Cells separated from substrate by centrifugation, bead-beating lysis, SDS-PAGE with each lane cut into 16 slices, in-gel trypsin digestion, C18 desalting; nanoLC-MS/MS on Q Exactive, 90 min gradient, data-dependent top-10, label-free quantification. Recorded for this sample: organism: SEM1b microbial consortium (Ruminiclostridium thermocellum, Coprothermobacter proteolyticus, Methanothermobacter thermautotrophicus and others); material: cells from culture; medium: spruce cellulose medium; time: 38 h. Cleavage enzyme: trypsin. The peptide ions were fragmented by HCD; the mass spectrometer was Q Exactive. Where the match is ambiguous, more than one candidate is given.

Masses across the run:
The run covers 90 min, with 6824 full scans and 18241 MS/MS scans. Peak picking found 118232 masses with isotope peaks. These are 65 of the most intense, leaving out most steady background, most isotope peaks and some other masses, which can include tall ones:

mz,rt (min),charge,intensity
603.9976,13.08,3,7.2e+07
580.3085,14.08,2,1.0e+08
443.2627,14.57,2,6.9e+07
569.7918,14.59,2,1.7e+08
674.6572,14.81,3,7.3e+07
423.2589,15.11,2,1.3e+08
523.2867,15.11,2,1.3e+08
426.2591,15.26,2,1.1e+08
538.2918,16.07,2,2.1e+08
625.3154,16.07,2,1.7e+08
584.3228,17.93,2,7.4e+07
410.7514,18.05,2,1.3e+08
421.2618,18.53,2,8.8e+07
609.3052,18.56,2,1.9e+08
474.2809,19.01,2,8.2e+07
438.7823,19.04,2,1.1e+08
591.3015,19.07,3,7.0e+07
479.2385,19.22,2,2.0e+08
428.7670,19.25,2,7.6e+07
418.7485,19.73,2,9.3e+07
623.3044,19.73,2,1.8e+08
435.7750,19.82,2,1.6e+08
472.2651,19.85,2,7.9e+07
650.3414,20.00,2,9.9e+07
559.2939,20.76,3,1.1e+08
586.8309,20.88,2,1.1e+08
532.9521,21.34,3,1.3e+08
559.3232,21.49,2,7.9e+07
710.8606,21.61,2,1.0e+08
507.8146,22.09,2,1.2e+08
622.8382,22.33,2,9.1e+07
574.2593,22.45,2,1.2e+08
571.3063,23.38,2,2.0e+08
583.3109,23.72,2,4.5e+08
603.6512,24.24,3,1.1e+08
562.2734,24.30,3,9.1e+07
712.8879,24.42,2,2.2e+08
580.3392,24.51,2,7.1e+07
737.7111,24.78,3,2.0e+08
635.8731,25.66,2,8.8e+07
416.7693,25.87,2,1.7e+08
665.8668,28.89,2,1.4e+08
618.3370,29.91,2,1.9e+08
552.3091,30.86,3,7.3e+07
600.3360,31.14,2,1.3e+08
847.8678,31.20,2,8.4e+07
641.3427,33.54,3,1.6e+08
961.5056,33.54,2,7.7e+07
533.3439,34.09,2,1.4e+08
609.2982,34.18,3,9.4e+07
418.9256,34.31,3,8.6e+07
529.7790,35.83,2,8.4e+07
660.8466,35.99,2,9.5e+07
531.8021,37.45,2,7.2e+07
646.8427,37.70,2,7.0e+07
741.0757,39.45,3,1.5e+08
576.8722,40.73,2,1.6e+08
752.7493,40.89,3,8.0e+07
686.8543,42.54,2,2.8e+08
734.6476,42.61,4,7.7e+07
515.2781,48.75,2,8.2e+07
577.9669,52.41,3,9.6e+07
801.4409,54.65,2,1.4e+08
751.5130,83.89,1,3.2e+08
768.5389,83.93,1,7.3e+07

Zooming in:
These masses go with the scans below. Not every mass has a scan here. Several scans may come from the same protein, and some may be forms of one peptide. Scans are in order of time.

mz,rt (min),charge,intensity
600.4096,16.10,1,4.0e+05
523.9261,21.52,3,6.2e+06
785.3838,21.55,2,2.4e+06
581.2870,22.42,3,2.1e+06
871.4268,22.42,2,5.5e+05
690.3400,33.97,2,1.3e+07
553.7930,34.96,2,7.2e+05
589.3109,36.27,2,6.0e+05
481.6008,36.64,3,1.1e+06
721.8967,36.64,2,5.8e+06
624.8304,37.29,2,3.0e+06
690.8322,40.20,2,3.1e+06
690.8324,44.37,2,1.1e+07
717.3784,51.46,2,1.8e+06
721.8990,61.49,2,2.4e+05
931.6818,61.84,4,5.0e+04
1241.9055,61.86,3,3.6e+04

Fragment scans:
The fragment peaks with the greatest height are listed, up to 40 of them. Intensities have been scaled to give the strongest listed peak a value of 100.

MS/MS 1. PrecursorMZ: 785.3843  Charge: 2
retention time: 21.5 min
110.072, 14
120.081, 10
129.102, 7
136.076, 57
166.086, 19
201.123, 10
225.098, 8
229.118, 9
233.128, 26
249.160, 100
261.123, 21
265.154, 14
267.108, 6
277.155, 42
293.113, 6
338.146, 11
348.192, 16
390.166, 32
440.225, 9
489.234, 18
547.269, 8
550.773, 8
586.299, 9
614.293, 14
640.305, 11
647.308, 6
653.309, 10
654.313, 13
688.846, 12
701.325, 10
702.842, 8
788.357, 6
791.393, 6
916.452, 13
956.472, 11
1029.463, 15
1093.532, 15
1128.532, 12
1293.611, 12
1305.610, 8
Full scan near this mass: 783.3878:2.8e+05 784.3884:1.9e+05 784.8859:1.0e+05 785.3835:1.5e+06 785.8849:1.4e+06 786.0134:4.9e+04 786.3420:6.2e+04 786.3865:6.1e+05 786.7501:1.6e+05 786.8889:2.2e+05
Proposed peptide: YIAEHSSKPYEVF
Conf.: confident
Not ruled out: none close
From: 3-isopropylmalate dehydratase large subunit (leuC, L7VPK0, Thermoclostridium stercorarium)
Ion assignments:
110.072, 14 [imm. H]
120.081, 10 [imm. F]
129.102, 7 [?]
136.076, 57 [imm. Y]
166.086, 19 [y1]
201.123, 10 [int EV-28]
225.098, 8 [int HS]
229.118, 9 [int EV]
233.128, 26 [int PY-28]
249.160, 100 [a2]
261.123, 21 [int PY]
265.154, 14 [y2]
267.108, 6 [int EH]
277.155, 42 [b2]
293.113, 6 [int YE]
338.146, 11 [int AEH]
348.192, 16 [b3]
390.166, 32 [int PYE]
440.225, 9 [int HSSK]
489.234, 18 [int PYEV]
547.269, 8 [y9^2]
550.773, 8 [?]
586.299, 9 [a5]
614.293, 14 [b5]
640.305, 11 [?]
647.308, 6 [y11^2]
653.309, 10 [b11^2]
654.313, 13 [y5]
688.846, 12 [?]
701.325, 10 [b6]
702.842, 8 [b12^2]
788.357, 6 [b7]
791.393, 6 [?]
916.452, 13 [b8]
956.472, 11 [y8]
1029.463, 15 [?]
1093.532, 15 [y9]
1128.532, 12 [?]
1293.611, 12 [y11]
1305.610, 8 [b11]

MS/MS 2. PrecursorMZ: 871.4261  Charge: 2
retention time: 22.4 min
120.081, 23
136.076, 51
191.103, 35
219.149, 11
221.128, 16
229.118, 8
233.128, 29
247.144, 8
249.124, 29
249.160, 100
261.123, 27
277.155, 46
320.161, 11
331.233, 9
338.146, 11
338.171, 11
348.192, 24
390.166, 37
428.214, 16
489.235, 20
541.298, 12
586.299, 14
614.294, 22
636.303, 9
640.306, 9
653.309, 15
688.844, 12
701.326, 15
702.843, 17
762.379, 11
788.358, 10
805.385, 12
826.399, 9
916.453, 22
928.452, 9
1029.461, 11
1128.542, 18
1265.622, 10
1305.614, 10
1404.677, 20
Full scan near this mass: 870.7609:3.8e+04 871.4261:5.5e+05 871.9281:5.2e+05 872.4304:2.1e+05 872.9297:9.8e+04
Against scan 1, the neutral mass is about 172.08 Da heavier. Recurring here: scan 1's b3, b5, b6, b7, b8, b11, b11^2 and b12^2. Moved by the same mass: scan 1's y1 to 338.171 (y3 here), y5 to 826.399 (y7 here), y9 to 1265.622 (y11 here).
Proposed peptide: YIAEHSSKPYEVFTA
Conf.: confident
Not ruled out: none close
From: 3-isopropylmalate dehydratase large subunit (leuC, L7VPK0, Thermoclostridium stercorarium)
Ion assignments:
120.081, 23 [imm. F]
136.076, 51 [imm. Y]
191.103, 35 [y2]
219.149, 11 [int VF-28]
221.128, 16 [int FT-28]
229.118, 8 [int EV]
233.128, 29 [int PY-28]
247.144, 8 [int VF]
249.124, 29 [int FT]
249.160, 100 [a2]
261.123, 27 [int PY]
277.155, 46 [b2]
320.161, 11 [y3-18]
331.233, 9 [?]
338.146, 11 [int AEH]
338.171, 11 [y3]
348.192, 24 [b3]
390.166, 37 [int PYE]
428.214, 16 [?]
489.235, 20 [int PYEV]
541.298, 12 [?]
586.299, 14 [a5]
614.294, 22 [b5]
636.303, 9 [int PYEVF]
640.306, 9 [?]
653.309, 15 [b11^2]
688.844, 12 [?]
701.326, 15 [b6]
702.843, 17 [b12^2]
762.379, 11 [?]
788.358, 10 [b7]
805.385, 12 [?]
826.399, 9 [y7]
916.453, 22 [b8]
928.452, 9 [?]
1029.461, 11 [?]
1128.542, 18 [?]
1265.622, 10 [y11]
1305.614, 10 [b11]
1404.677, 20 [b12]

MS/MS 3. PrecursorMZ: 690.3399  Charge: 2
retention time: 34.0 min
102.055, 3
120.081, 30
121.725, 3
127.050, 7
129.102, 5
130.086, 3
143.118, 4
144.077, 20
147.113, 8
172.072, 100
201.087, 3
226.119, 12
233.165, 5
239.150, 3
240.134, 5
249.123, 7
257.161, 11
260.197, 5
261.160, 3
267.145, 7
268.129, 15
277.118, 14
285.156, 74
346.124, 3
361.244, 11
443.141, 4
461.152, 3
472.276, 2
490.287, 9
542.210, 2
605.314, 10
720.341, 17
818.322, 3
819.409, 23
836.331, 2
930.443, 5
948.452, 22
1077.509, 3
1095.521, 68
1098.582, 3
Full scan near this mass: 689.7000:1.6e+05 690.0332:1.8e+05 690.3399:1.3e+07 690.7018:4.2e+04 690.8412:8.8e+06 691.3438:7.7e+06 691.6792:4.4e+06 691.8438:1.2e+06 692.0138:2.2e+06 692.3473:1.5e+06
Proposed peptide: NGIFEVDDETLK
Conf.: confident
Not ruled out: none close
From: 3-isopropylmalate dehydratase large subunit (leuC, L7VPK0, Thermoclostridium stercorarium)
Ion assignments:
102.055, 3 [imm. E]
120.081, 30 [imm. F]
121.725, 3 [?]
127.050, 7 [?]
129.102, 5 [y1-18]
130.086, 3 [y1-17]
143.118, 4 [?]
144.077, 20 [a2]
147.113, 8 [y1]
172.072, 100 [b2]
201.087, 3 [?]
226.119, 12 [?]
233.165, 5 [int IF-28]
239.150, 3 [?]
240.134, 5 [?]
249.123, 7 [int FE-28]
257.161, 11 [a3]
260.197, 5 [y2]
261.160, 3 [int IF]
267.145, 7 [b3-18]
268.129, 15 [b3-17]
277.118, 14 [int FE]
285.156, 74 [b3]
346.124, 3 [int DET]
361.244, 11 [y3]
443.141, 4 [?]
461.152, 3 [int DDET]
472.276, 2 [y4-18]
490.287, 9 [y4]
542.210, 2 [?]
605.314, 10 [y5]
720.341, 17 [y6]
818.322, 3 [?]
819.409, 23 [y7]
836.331, 2 [?]
930.443, 5 [y8-18]
948.452, 22 [y8]
1077.509, 3 [y9-18]
1095.521, 68 [y9]
1098.582, 3 [?]

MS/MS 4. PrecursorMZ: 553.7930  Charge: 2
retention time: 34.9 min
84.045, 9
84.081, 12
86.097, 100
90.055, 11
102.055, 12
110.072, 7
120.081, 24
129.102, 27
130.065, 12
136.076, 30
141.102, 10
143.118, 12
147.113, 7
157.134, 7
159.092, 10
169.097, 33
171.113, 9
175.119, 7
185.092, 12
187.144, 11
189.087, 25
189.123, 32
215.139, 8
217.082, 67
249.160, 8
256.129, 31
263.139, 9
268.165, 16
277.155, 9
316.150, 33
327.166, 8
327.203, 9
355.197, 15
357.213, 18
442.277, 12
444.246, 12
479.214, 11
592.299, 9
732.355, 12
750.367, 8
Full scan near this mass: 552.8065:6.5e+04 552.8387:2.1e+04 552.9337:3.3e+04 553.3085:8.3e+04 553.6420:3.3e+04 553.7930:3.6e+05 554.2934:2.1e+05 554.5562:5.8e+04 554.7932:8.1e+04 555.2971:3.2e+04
Proposed peptide: SEVYLASPAVA
Conf.: confident
Not ruled out: none close
From: 3-isopropylmalate dehydratase large subunit (leuC, L7VPK0, Thermoclostridium stercorarium)
Ion assignments:
84.045, 9 [imm. E-18]
84.081, 12 [?]
86.097, 100 [imm. L/I]
90.055, 11 [y1]
102.055, 12 [imm. E]
110.072, 7 [?]
120.081, 24 [?]
129.102, 27 [?]
130.065, 12 [?]
136.076, 30 [imm. Y]
141.102, 10 [int PA-28]
143.118, 12 [?]
147.113, 7 [?]
157.134, 7 [?]
159.092, 10 [?]
169.097, 33 [int PA]
171.113, 9 [y2-18]
175.119, 7 [?]
185.092, 12 [int SP]
187.144, 11 [?]
189.087, 25 [a2]
189.123, 32 [y2]
215.139, 8 [?]
217.082, 67 [b2]
249.160, 8 [int YL-28]
256.129, 31 [int ASP]
263.139, 9 [int VY]
268.165, 16 [int PAV]
277.155, 9 [int YL]
316.150, 33 [b3]
327.166, 8 [int ASPA]
327.203, 9 [?]
355.197, 15 [int SPAV]
357.213, 18 [y4]
442.277, 12 [?]
444.246, 12 [y5]
479.214, 11 [b4]
592.299, 9 [b5]
732.355, 12 [b7-18]
750.367, 8 [b7]

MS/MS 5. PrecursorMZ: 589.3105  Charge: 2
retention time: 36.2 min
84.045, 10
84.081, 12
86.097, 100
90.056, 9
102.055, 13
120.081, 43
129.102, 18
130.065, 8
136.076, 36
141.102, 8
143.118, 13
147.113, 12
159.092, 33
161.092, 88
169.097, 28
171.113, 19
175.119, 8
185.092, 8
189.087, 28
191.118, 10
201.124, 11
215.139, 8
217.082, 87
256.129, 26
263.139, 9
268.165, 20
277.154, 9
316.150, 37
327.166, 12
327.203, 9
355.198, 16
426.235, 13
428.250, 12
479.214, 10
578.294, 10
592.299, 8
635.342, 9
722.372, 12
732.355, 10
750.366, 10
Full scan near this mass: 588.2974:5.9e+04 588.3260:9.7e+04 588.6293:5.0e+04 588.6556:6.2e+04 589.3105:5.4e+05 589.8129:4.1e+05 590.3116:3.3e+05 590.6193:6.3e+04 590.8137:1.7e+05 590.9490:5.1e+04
Against scan 4, the neutral mass is about 71.04 Da heavier. The peaks in common include scan 4's b2, b3, b4, b5, b7 and y1. Shifted by that mass: scan 4's y4 to 428.250 (y5 here).
Proposed peptide: SEVYLASPAVAA
Conf.: confident
Not ruled out: none close
From: 3-isopropylmalate dehydratase large subunit (leuC, L7VPK0, Thermoclostridium stercorarium)
Ion assignments:
84.045, 10 [imm. E-18]
84.081, 12 [?]
86.097, 100 [imm. L/I]
90.056, 9 [y1]
102.055, 13 [imm. E]
120.081, 43 [?]
129.102, 18 [?]
130.065, 8 [?]
136.076, 36 [imm. Y]
141.102, 8 [int PA-28]
143.118, 13 [int AV-28]
147.113, 12 [?]
159.092, 33 [?]
161.092, 88 [y2]
169.097, 28 [int PA]
171.113, 19 [int AV]
175.119, 8 [?]
185.092, 8 [int SP]
189.087, 28 [a2]
191.118, 10 [?]
201.124, 11 [?]
215.139, 8 [?]
217.082, 87 [b2]
256.129, 26 [int ASP]
263.139, 9 [int VY]
268.165, 20 [int PAV]
277.154, 9 [int YL]
316.150, 37 [b3]
327.166, 12 [int ASPA]
327.203, 9 [?]
355.198, 16 [int SPAV]
426.235, 13 [?]
428.250, 12 [y5]
479.214, 10 [b4]
578.294, 10 [?]
592.299, 8 [b5]
635.342, 9 [?]
722.372, 12 [a7]
732.355, 10 [b7-18]
750.366, 10 [b7]

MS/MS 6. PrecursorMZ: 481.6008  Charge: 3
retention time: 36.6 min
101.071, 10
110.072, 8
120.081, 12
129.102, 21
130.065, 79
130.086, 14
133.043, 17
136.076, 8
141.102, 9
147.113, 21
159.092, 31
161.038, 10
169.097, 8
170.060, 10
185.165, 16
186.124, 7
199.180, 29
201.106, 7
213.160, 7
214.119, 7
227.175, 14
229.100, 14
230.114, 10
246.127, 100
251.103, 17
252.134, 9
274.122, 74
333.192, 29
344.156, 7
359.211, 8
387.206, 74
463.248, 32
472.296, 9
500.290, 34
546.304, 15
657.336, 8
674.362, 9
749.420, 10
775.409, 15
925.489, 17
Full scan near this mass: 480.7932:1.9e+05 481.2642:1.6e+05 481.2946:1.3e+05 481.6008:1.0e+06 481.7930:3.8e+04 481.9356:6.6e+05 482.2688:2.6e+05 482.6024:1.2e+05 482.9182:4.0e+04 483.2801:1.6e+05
Proposed peptide: C[+57.0215]IIIPATQNVWK
Conf.: confident
Not ruled out: none close
From: 3-isopropylmalate dehydratase large subunit (leuC, L7VPK0, Thermoclostridium stercorarium)
Ion assignments:
101.071, 10 [imm. Q]
110.072, 8 [?]
120.081, 12 [?]
129.102, 21 [y1-18]
130.065, 79 [?]
130.086, 14 [y1-17]
133.043, 17 [a1]
136.076, 8 [?]
141.102, 9 [int PA-28]
147.113, 21 [y1]
159.092, 31 [imm. W]
161.038, 10 [?]
169.097, 8 [int PA]
170.060, 10 [?]
185.165, 16 [?]
186.124, 7 [int NV-28]
199.180, 29 [int II-28]
201.106, 7 [?]
213.160, 7 [?]
214.119, 7 [int NV]
227.175, 14 [int II]
229.100, 14 [?]
230.114, 10 [int TQ]
246.127, 100 [a2]
251.103, 17 [?]
252.134, 9 [?]
274.122, 74 [b2]
333.192, 29 [y2]
344.156, 7 [int TQN]
359.211, 8 [a3]
387.206, 74 [b3]
463.248, 32 [y8-18^2]
472.296, 9 [a4]
500.290, 34 [b4]
546.304, 15 [y4]
657.336, 8 [y5-17]
674.362, 9 [y5]
749.420, 10 [?]
775.409, 15 [y6]
925.489, 17 [y8-18]

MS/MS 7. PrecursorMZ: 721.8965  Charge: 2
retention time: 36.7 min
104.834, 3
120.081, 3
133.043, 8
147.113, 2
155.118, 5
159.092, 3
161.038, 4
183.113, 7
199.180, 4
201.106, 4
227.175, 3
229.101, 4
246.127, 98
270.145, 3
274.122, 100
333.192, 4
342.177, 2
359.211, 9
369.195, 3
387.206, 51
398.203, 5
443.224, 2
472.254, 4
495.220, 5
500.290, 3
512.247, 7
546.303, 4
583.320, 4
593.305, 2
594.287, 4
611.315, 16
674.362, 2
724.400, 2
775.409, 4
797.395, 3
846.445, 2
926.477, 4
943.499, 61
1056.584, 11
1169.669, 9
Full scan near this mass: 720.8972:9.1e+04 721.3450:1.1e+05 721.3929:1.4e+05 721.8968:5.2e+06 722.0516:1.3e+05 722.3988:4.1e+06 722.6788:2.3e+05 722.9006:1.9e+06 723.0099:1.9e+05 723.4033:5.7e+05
The same neutral mass as scan 6, in a different charge state and at about the same time. The peaks in common include scan 6's b2, b3, b4, y1, y2, y4, y5 and y6.
Proposed peptide: C[+57.0215]IIIPATQNVWK
Conf.: confident
Not ruled out: none close
From: 3-isopropylmalate dehydratase large subunit (leuC, L7VPK0, Thermoclostridium stercorarium)
Ion assignments:
104.834, 3 [?]
120.081, 3 [?]
133.043, 8 [a1]
147.113, 2 [y1]
155.118, 5 [?]
159.092, 3 [imm. W]
161.038, 4 [?]
183.113, 7 [?]
199.180, 4 [int II-28]
201.106, 4 [?]
227.175, 3 [int II]
229.101, 4 [?]
246.127, 98 [a2]
270.145, 3 [int PAT]
274.122, 100 [b2]
333.192, 4 [y2]
342.177, 2 [int QNV]
359.211, 9 [a3]
369.195, 3 [b3-18]
387.206, 51 [b3]
398.203, 5 [int PATQ]
443.224, 2 [int TQNV]
472.254, 4 [y8^2]
495.220, 5 [?]
500.290, 3 [b4]
512.247, 7 [int PATQN]
546.303, 4 [y4]
583.320, 4 [?]
593.305, 2 [?]
594.287, 4 [?]
611.315, 16 [int PATQNV]
674.362, 2 [y5]
724.400, 2 [?]
775.409, 4 [y6]
797.395, 3 [?]
846.445, 2 [y7]
926.477, 4 [y8-17]
943.499, 61 [y8]
1056.584, 11 [y9]
1169.669, 9 [y10]

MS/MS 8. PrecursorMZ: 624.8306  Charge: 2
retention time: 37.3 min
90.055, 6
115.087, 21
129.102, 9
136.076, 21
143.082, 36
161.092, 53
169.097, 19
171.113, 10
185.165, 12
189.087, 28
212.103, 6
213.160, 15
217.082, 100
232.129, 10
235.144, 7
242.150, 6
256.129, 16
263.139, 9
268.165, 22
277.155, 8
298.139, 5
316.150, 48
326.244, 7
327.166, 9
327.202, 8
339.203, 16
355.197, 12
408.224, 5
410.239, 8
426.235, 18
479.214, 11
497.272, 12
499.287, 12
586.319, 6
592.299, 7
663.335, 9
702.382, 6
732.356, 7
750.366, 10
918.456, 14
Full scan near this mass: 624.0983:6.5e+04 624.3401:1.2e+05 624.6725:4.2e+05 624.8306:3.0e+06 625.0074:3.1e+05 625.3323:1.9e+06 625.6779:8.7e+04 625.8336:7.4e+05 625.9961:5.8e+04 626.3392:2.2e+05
Against scan 5, the neutral mass is about 71.04 Da heavier. The peaks in common include that scan's b2, b3, b4, b5, b7, y1 and y2. Shifted by that mass: scan 5's y5 to 499.287 (y6 here).
Proposed peptide: SEVYLASPAVAAA
Conf.: confident
Not ruled out: none close
From: 3-isopropylmalate dehydratase large subunit (leuC, L7VPK0, Thermoclostridium stercorarium)
Ion assignments:
90.055, 6 [y1]
115.087, 21 [?]
129.102, 9 [?]
136.076, 21 [imm. Y]
143.082, 36 [y2-18]
161.092, 53 [y2]
169.097, 19 [int PA]
171.113, 10 [int AV]
185.165, 12 [?]
189.087, 28 [a2]
212.103, 6 [?]
213.160, 15 [?]
217.082, 100 [b2]
232.129, 10 [y3]
235.144, 7 [int VY-28]
242.150, 6 [int AVA]
256.129, 16 [int ASP]
263.139, 9 [int VY]
268.165, 22 [int PAV]
277.155, 8 [int YL]
298.139, 5 [b3-18]
316.150, 48 [b3]
326.244, 7 [?]
327.166, 9 [int ASPA]
327.202, 8 [?]
339.203, 16 [int PAVA]
355.197, 12 [int SPAV]
408.224, 5 [?]
410.239, 8 [int PAVAA]
426.235, 18 [?]
479.214, 11 [b4]
497.272, 12 [?]
499.287, 12 [y6]
586.319, 6 [y7]
592.299, 7 [b5]
663.335, 9 [b6]
702.382, 6 [?]
732.356, 7 [b7-18]
750.366, 10 [b7]
918.456, 14 [b9]

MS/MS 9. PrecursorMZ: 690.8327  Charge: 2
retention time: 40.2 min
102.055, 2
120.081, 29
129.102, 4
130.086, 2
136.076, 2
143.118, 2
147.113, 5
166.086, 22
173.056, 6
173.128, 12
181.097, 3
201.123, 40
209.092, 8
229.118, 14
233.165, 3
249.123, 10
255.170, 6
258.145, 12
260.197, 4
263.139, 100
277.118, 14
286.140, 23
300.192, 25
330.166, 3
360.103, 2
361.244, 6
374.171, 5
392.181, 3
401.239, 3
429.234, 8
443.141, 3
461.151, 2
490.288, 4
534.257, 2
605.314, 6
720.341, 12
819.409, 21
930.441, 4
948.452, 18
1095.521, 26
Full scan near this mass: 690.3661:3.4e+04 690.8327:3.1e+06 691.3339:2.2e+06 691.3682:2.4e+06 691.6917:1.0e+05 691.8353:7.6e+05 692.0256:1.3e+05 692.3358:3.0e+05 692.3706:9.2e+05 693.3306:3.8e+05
Compared with scan 3, this peptide measures about 0.99 Da heavier. The peaks in common include that scan's y2, y3, y4, y5, y6, y7, y8 and y9. Shifted by that mass: scan 3's b2 to 173.056, b3 to 286.140.
Proposed peptide: N[+0.9840]GIFEVDDETLK
Conf.: confident
Not ruled out: none close
From: 3-isopropylmalate dehydratase large subunit (leuC, L7VPK0, Thermoclostridium stercorarium)
Ion assignments:
102.055, 2 [imm. E]
120.081, 29 [imm. F]
129.102, 4 [y1-18]
130.086, 2 [y1-17]
136.076, 2 [?]
143.118, 2 [?]
147.113, 5 [y1]
166.086, 22 [?]
173.056, 6 [b2]
173.128, 12 [?]
181.097, 3 [?]
201.123, 40 [?]
209.092, 8 [?]
229.118, 14 [?]
233.165, 3 [?]
249.123, 10 [?]
255.170, 6 [?]
258.145, 12 [a3]
260.197, 4 [y2]
263.139, 100 [?]
277.118, 14 [?]
286.140, 23 [b3]
300.192, 25 [?]
330.166, 3 [?]
360.103, 2 [int DDE]
361.244, 6 [y3]
374.171, 5 [?]
392.181, 3 [?]
401.239, 3 [?]
429.234, 8 [?]
443.141, 3 [?]
461.151, 2 [int DDET]
490.288, 4 [y4]
534.257, 2 [?]
605.314, 6 [y5]
720.341, 12 [y6]
819.409, 21 [y7]
930.441, 4 [y8-18]
948.452, 18 [y8]
1095.521, 26 [y9]

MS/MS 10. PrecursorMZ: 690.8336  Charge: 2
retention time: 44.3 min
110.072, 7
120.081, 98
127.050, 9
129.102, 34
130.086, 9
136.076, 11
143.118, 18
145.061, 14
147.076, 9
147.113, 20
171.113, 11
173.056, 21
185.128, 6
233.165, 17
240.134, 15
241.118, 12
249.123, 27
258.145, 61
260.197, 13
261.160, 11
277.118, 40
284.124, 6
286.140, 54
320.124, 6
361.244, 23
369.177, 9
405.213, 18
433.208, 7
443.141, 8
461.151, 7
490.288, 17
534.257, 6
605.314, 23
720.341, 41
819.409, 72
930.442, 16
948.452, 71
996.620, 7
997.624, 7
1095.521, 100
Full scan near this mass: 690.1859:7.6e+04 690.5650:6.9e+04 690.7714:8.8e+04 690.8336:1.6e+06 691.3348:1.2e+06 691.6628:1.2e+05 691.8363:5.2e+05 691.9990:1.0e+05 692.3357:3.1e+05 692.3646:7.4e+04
Same precursor as scan 9, but 4 min later. The peaks in common include scan 9's y2, y3, y4, y5, y6, y7, y8 and y9.
Proposed peptide: N[+0.9840]GIFEVDDETLK
Conf.: confident
Not ruled out: none close
From: 3-isopropylmalate dehydratase large subunit (leuC, L7VPK0, Thermoclostridium stercorarium)
Ion assignments:
110.072, 7 [?]
120.081, 98 [imm. F]
127.050, 9 [?]
129.102, 34 [y1-18]
130.086, 9 [y1-17]
136.076, 11 [?]
143.118, 18 [int GI-28]
145.061, 14 [a2]
147.076, 9 [?]
147.113, 20 [y1]
171.113, 11 [int GI]
173.056, 21 [b2]
185.128, 6 [?]
233.165, 17 [int IF-28]
240.134, 15 [?]
241.118, 12 [?]
249.123, 27 [int FE-28]
258.145, 61 [a3]
260.197, 13 [y2]
261.160, 11 [int IF]
277.118, 40 [int FE]
284.124, 6 [?]
286.140, 54 [b3]
320.124, 6 [?]
361.244, 23 [y3]
369.177, 9 [?]
405.213, 18 [a4]
433.208, 7 [b4]
443.141, 8 [?]
461.151, 7 [int DDET]
490.288, 17 [y4]
534.257, 6 [?]
605.314, 23 [y5]
720.341, 41 [y6]
819.409, 72 [y7]
930.442, 16 [y8-18]
948.452, 71 [y8]
996.620, 7 [?]
997.624, 7 [?]
1095.521, 100 [y9]

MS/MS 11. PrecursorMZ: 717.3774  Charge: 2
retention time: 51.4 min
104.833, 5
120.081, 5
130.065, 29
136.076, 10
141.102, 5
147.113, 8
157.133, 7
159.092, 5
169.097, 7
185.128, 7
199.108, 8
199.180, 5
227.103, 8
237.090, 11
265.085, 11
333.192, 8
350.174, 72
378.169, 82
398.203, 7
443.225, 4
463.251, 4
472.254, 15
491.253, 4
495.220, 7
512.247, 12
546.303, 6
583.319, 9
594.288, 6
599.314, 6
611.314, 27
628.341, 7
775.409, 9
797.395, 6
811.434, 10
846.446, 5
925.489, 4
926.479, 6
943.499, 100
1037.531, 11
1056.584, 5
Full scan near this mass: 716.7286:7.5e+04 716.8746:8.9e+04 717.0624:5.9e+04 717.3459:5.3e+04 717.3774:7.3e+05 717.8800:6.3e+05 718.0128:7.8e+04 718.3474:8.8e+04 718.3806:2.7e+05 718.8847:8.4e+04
Against scan 7, the neutral mass is about 9.04 Da lighter. Recurring here: scan 7's y1, y2, y4, y6, y7, y8, y8^2 and y9. Shifted by that mass: scan 7's b2 to 265.085, b3 to 378.169, b4 to 491.253.
Proposed peptide: C[+47.9847]IIIPATQNVWK
Conf.: probable
Not ruled out: none close
From: 3-isopropylmalate dehydratase large subunit (leuC, L7VPK0, Thermoclostridium stercorarium)
Ion assignments:
104.833, 5 [?]
120.081, 5 [?]
130.065, 29 [?]
136.076, 10 [?]
141.102, 5 [int PA-28]
147.113, 8 [y1]
157.133, 7 [?]
159.092, 5 [imm. W]
169.097, 7 [int PA]
185.128, 7 [?]
199.108, 8 [?]
199.180, 5 [?]
227.103, 8 [?]
237.090, 11 [a2]
265.085, 11 [b2]
333.192, 8 [y2]
350.174, 72 [a3]
378.169, 82 [b3]
398.203, 7 [int PATQ]
443.225, 4 [int TQNV]
463.251, 4 [y8-18^2]
472.254, 15 [y8^2]
491.253, 4 [b4]
495.220, 7 [?]
512.247, 12 [int PATQN]
546.303, 6 [y4]
583.319, 9 [?]
594.288, 6 [?]
599.314, 6 [?]
611.314, 27 [int PATQNV]
628.341, 7 [?]
775.409, 9 [y6]
797.395, 6 [?]
811.434, 10 [?]
846.446, 5 [y7]
925.489, 4 [y8-18]
926.479, 6 [y8-17]
943.499, 100 [y8]
1037.531, 11 [?]
1056.584, 5 [y9]

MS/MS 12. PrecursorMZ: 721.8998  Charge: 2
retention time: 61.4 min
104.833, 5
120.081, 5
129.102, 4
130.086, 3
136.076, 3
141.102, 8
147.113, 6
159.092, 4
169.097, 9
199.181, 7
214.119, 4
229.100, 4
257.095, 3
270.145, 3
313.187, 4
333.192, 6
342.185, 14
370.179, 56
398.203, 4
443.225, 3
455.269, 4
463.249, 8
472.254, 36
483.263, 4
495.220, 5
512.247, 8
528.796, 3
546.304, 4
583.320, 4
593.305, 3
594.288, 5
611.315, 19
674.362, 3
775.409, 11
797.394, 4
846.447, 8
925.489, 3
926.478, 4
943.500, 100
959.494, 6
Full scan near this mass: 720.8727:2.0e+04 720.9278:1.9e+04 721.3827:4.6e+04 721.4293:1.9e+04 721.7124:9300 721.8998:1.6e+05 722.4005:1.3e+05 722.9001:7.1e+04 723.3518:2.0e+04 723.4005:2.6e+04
The same neutral mass as scan 6, at another charge, but 25 min later. Recurring here: scan 6's y1, y2, y4, y5 and y6.
Proposed peptide: C[+57.0215]IIIPATQNVWK
Conf.: confident
Not ruled out: none close
From: 3-isopropylmalate dehydratase large subunit (leuC, L7VPK0, Thermoclostridium stercorarium)
Ion assignments:
104.833, 5 [?]
120.081, 5 [?]
129.102, 4 [y1-18]
130.086, 3 [y1-17]
136.076, 3 [?]
141.102, 8 [int PA-28]
147.113, 6 [y1]
159.092, 4 [imm. W]
169.097, 9 [int PA]
199.181, 7 [?]
214.119, 4 [int NV]
229.100, 4 [?]
257.095, 3 [?]
270.145, 3 [int PAT]
313.187, 4 [?]
333.192, 6 [y2]
342.185, 14 [?]
370.179, 56 [?]
398.203, 4 [int PATQ]
443.225, 3 [int TQNV]
455.269, 4 [?]
463.249, 8 [y8-18^2]
472.254, 36 [y8^2]
483.263, 4 [?]
495.220, 5 [?]
512.247, 8 [int PATQN]
528.796, 3 [y9^2]
546.304, 4 [y4]
583.320, 4 [?]
593.305, 3 [?]
594.288, 5 [?]
611.315, 19 [int PATQNV]
674.362, 3 [y5]
775.409, 11 [y6]
797.394, 4 [?]
846.447, 8 [y7]
925.489, 3 [y8-18]
926.478, 4 [y8-17]
943.500, 100 [y8]
959.494, 6 [?]

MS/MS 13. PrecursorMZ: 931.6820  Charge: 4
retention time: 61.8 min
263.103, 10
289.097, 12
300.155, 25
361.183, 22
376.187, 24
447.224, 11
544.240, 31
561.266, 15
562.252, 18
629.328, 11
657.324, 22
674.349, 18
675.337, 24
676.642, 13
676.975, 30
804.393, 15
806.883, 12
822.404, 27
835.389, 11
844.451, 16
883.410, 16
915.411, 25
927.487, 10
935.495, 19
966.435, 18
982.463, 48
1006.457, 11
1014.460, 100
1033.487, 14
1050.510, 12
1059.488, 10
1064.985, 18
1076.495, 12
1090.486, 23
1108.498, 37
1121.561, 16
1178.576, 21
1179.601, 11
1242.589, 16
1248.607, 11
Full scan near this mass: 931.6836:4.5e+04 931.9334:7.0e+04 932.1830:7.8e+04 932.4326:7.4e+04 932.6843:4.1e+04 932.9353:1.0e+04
Proposed peptide: EGLFDIFIEAGC[+57.0215]AVSTPTC[+57.0215]GPC[+57.0215]LGGHMGILAEGER selected as M+2
Conf.: probable
Not ruled out: none close
From: 3-isopropylmalate dehydratase large subunit (leuC, L7VPK0, Thermoclostridium stercorarium)
Ion assignments:
263.103, 10 [?]
289.097, 12 [int AGC[+57.0215]]
300.155, 25 [b3]
361.183, 22 [y3]
376.187, 24 [int LFD]
447.224, 11 [b4]
544.240, 31 [b5-18]
561.266, 15 [y5]
562.252, 18 [b5]
629.328, 11 [?]
657.324, 22 [b6-18]
674.349, 18 [y6]
675.337, 24 [b6]
676.642, 13 [?]
676.975, 30 [?]
804.393, 15 [b7-18]
806.883, 12 [?]
822.404, 27 [b7]
835.389, 11 [?]
844.451, 16 [y8]
883.410, 16 [?]
915.411, 25 [?]
927.487, 10 [?]
935.495, 19 [b8]
966.435, 18 [?]
982.463, 48 [?]
1006.457, 11 [y19^2]
1014.460, 100 [?]
1033.487, 14 [?]
1050.510, 12 [?]
1059.488, 10 [?]
1064.985, 18 [?]
1076.495, 12 [?]
1090.486, 23 [?]
1108.498, 37 [?]
1121.561, 16 [?]
1178.576, 21 [?]
1179.601, 11 [?]
1242.589, 16 [?]
1248.607, 11 [?]

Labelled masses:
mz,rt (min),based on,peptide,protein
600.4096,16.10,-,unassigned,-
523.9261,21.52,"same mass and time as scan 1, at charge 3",YIAEHSSKPYEVF,leuC
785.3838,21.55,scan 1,YIAEHSSKPYEVF,leuC
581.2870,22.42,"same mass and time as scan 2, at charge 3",YIAEHSSKPYEVFTA,leuC
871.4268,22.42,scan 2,YIAEHSSKPYEVFTA,leuC
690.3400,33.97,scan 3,NGIFEVDDETLK,leuC
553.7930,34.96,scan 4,SEVYLASPAVA,leuC
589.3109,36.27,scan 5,SEVYLASPAVAA,leuC
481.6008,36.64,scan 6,C[+57.0215]IIIPATQNVWK,leuC
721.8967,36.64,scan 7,C[+57.0215]IIIPATQNVWK,leuC
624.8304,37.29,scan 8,SEVYLASPAVAAA,leuC
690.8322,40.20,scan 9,N[+0.9840]GIFEVDDETLK,leuC
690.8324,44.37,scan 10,N[+0.9840]GIFEVDDETLK,leuC
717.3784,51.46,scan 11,C[+47.9847]IIIPATQNVWK,leuC
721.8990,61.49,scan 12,C[+57.0215]IIIPATQNVWK,leuC
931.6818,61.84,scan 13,EGLFDIFIEAGC[+57.0215]AVSTPTC[+57.0215]GPC[+57.0215]LGGHMGILAEGER selected as M+2,leuC
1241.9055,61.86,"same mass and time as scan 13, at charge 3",EGLFDIFIEAGC[+57.0215]AVSTPTC[+57.0215]GPC[+57.0215]LGGHMGILAEGER selected as M+2,leuC

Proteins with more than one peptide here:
- Scans 1, 2, 3, 4, 5, 6, 7, 8, 9, 10, 11, 12 and 13: 8 peptides of 3-isopropylmalate dehydratase large subunit (leuC, L7VPK0, Thermoclostridium stercorarium). These scans cover residues 225-251, 326-337, 342-376 and 394-406 of its 421 residues.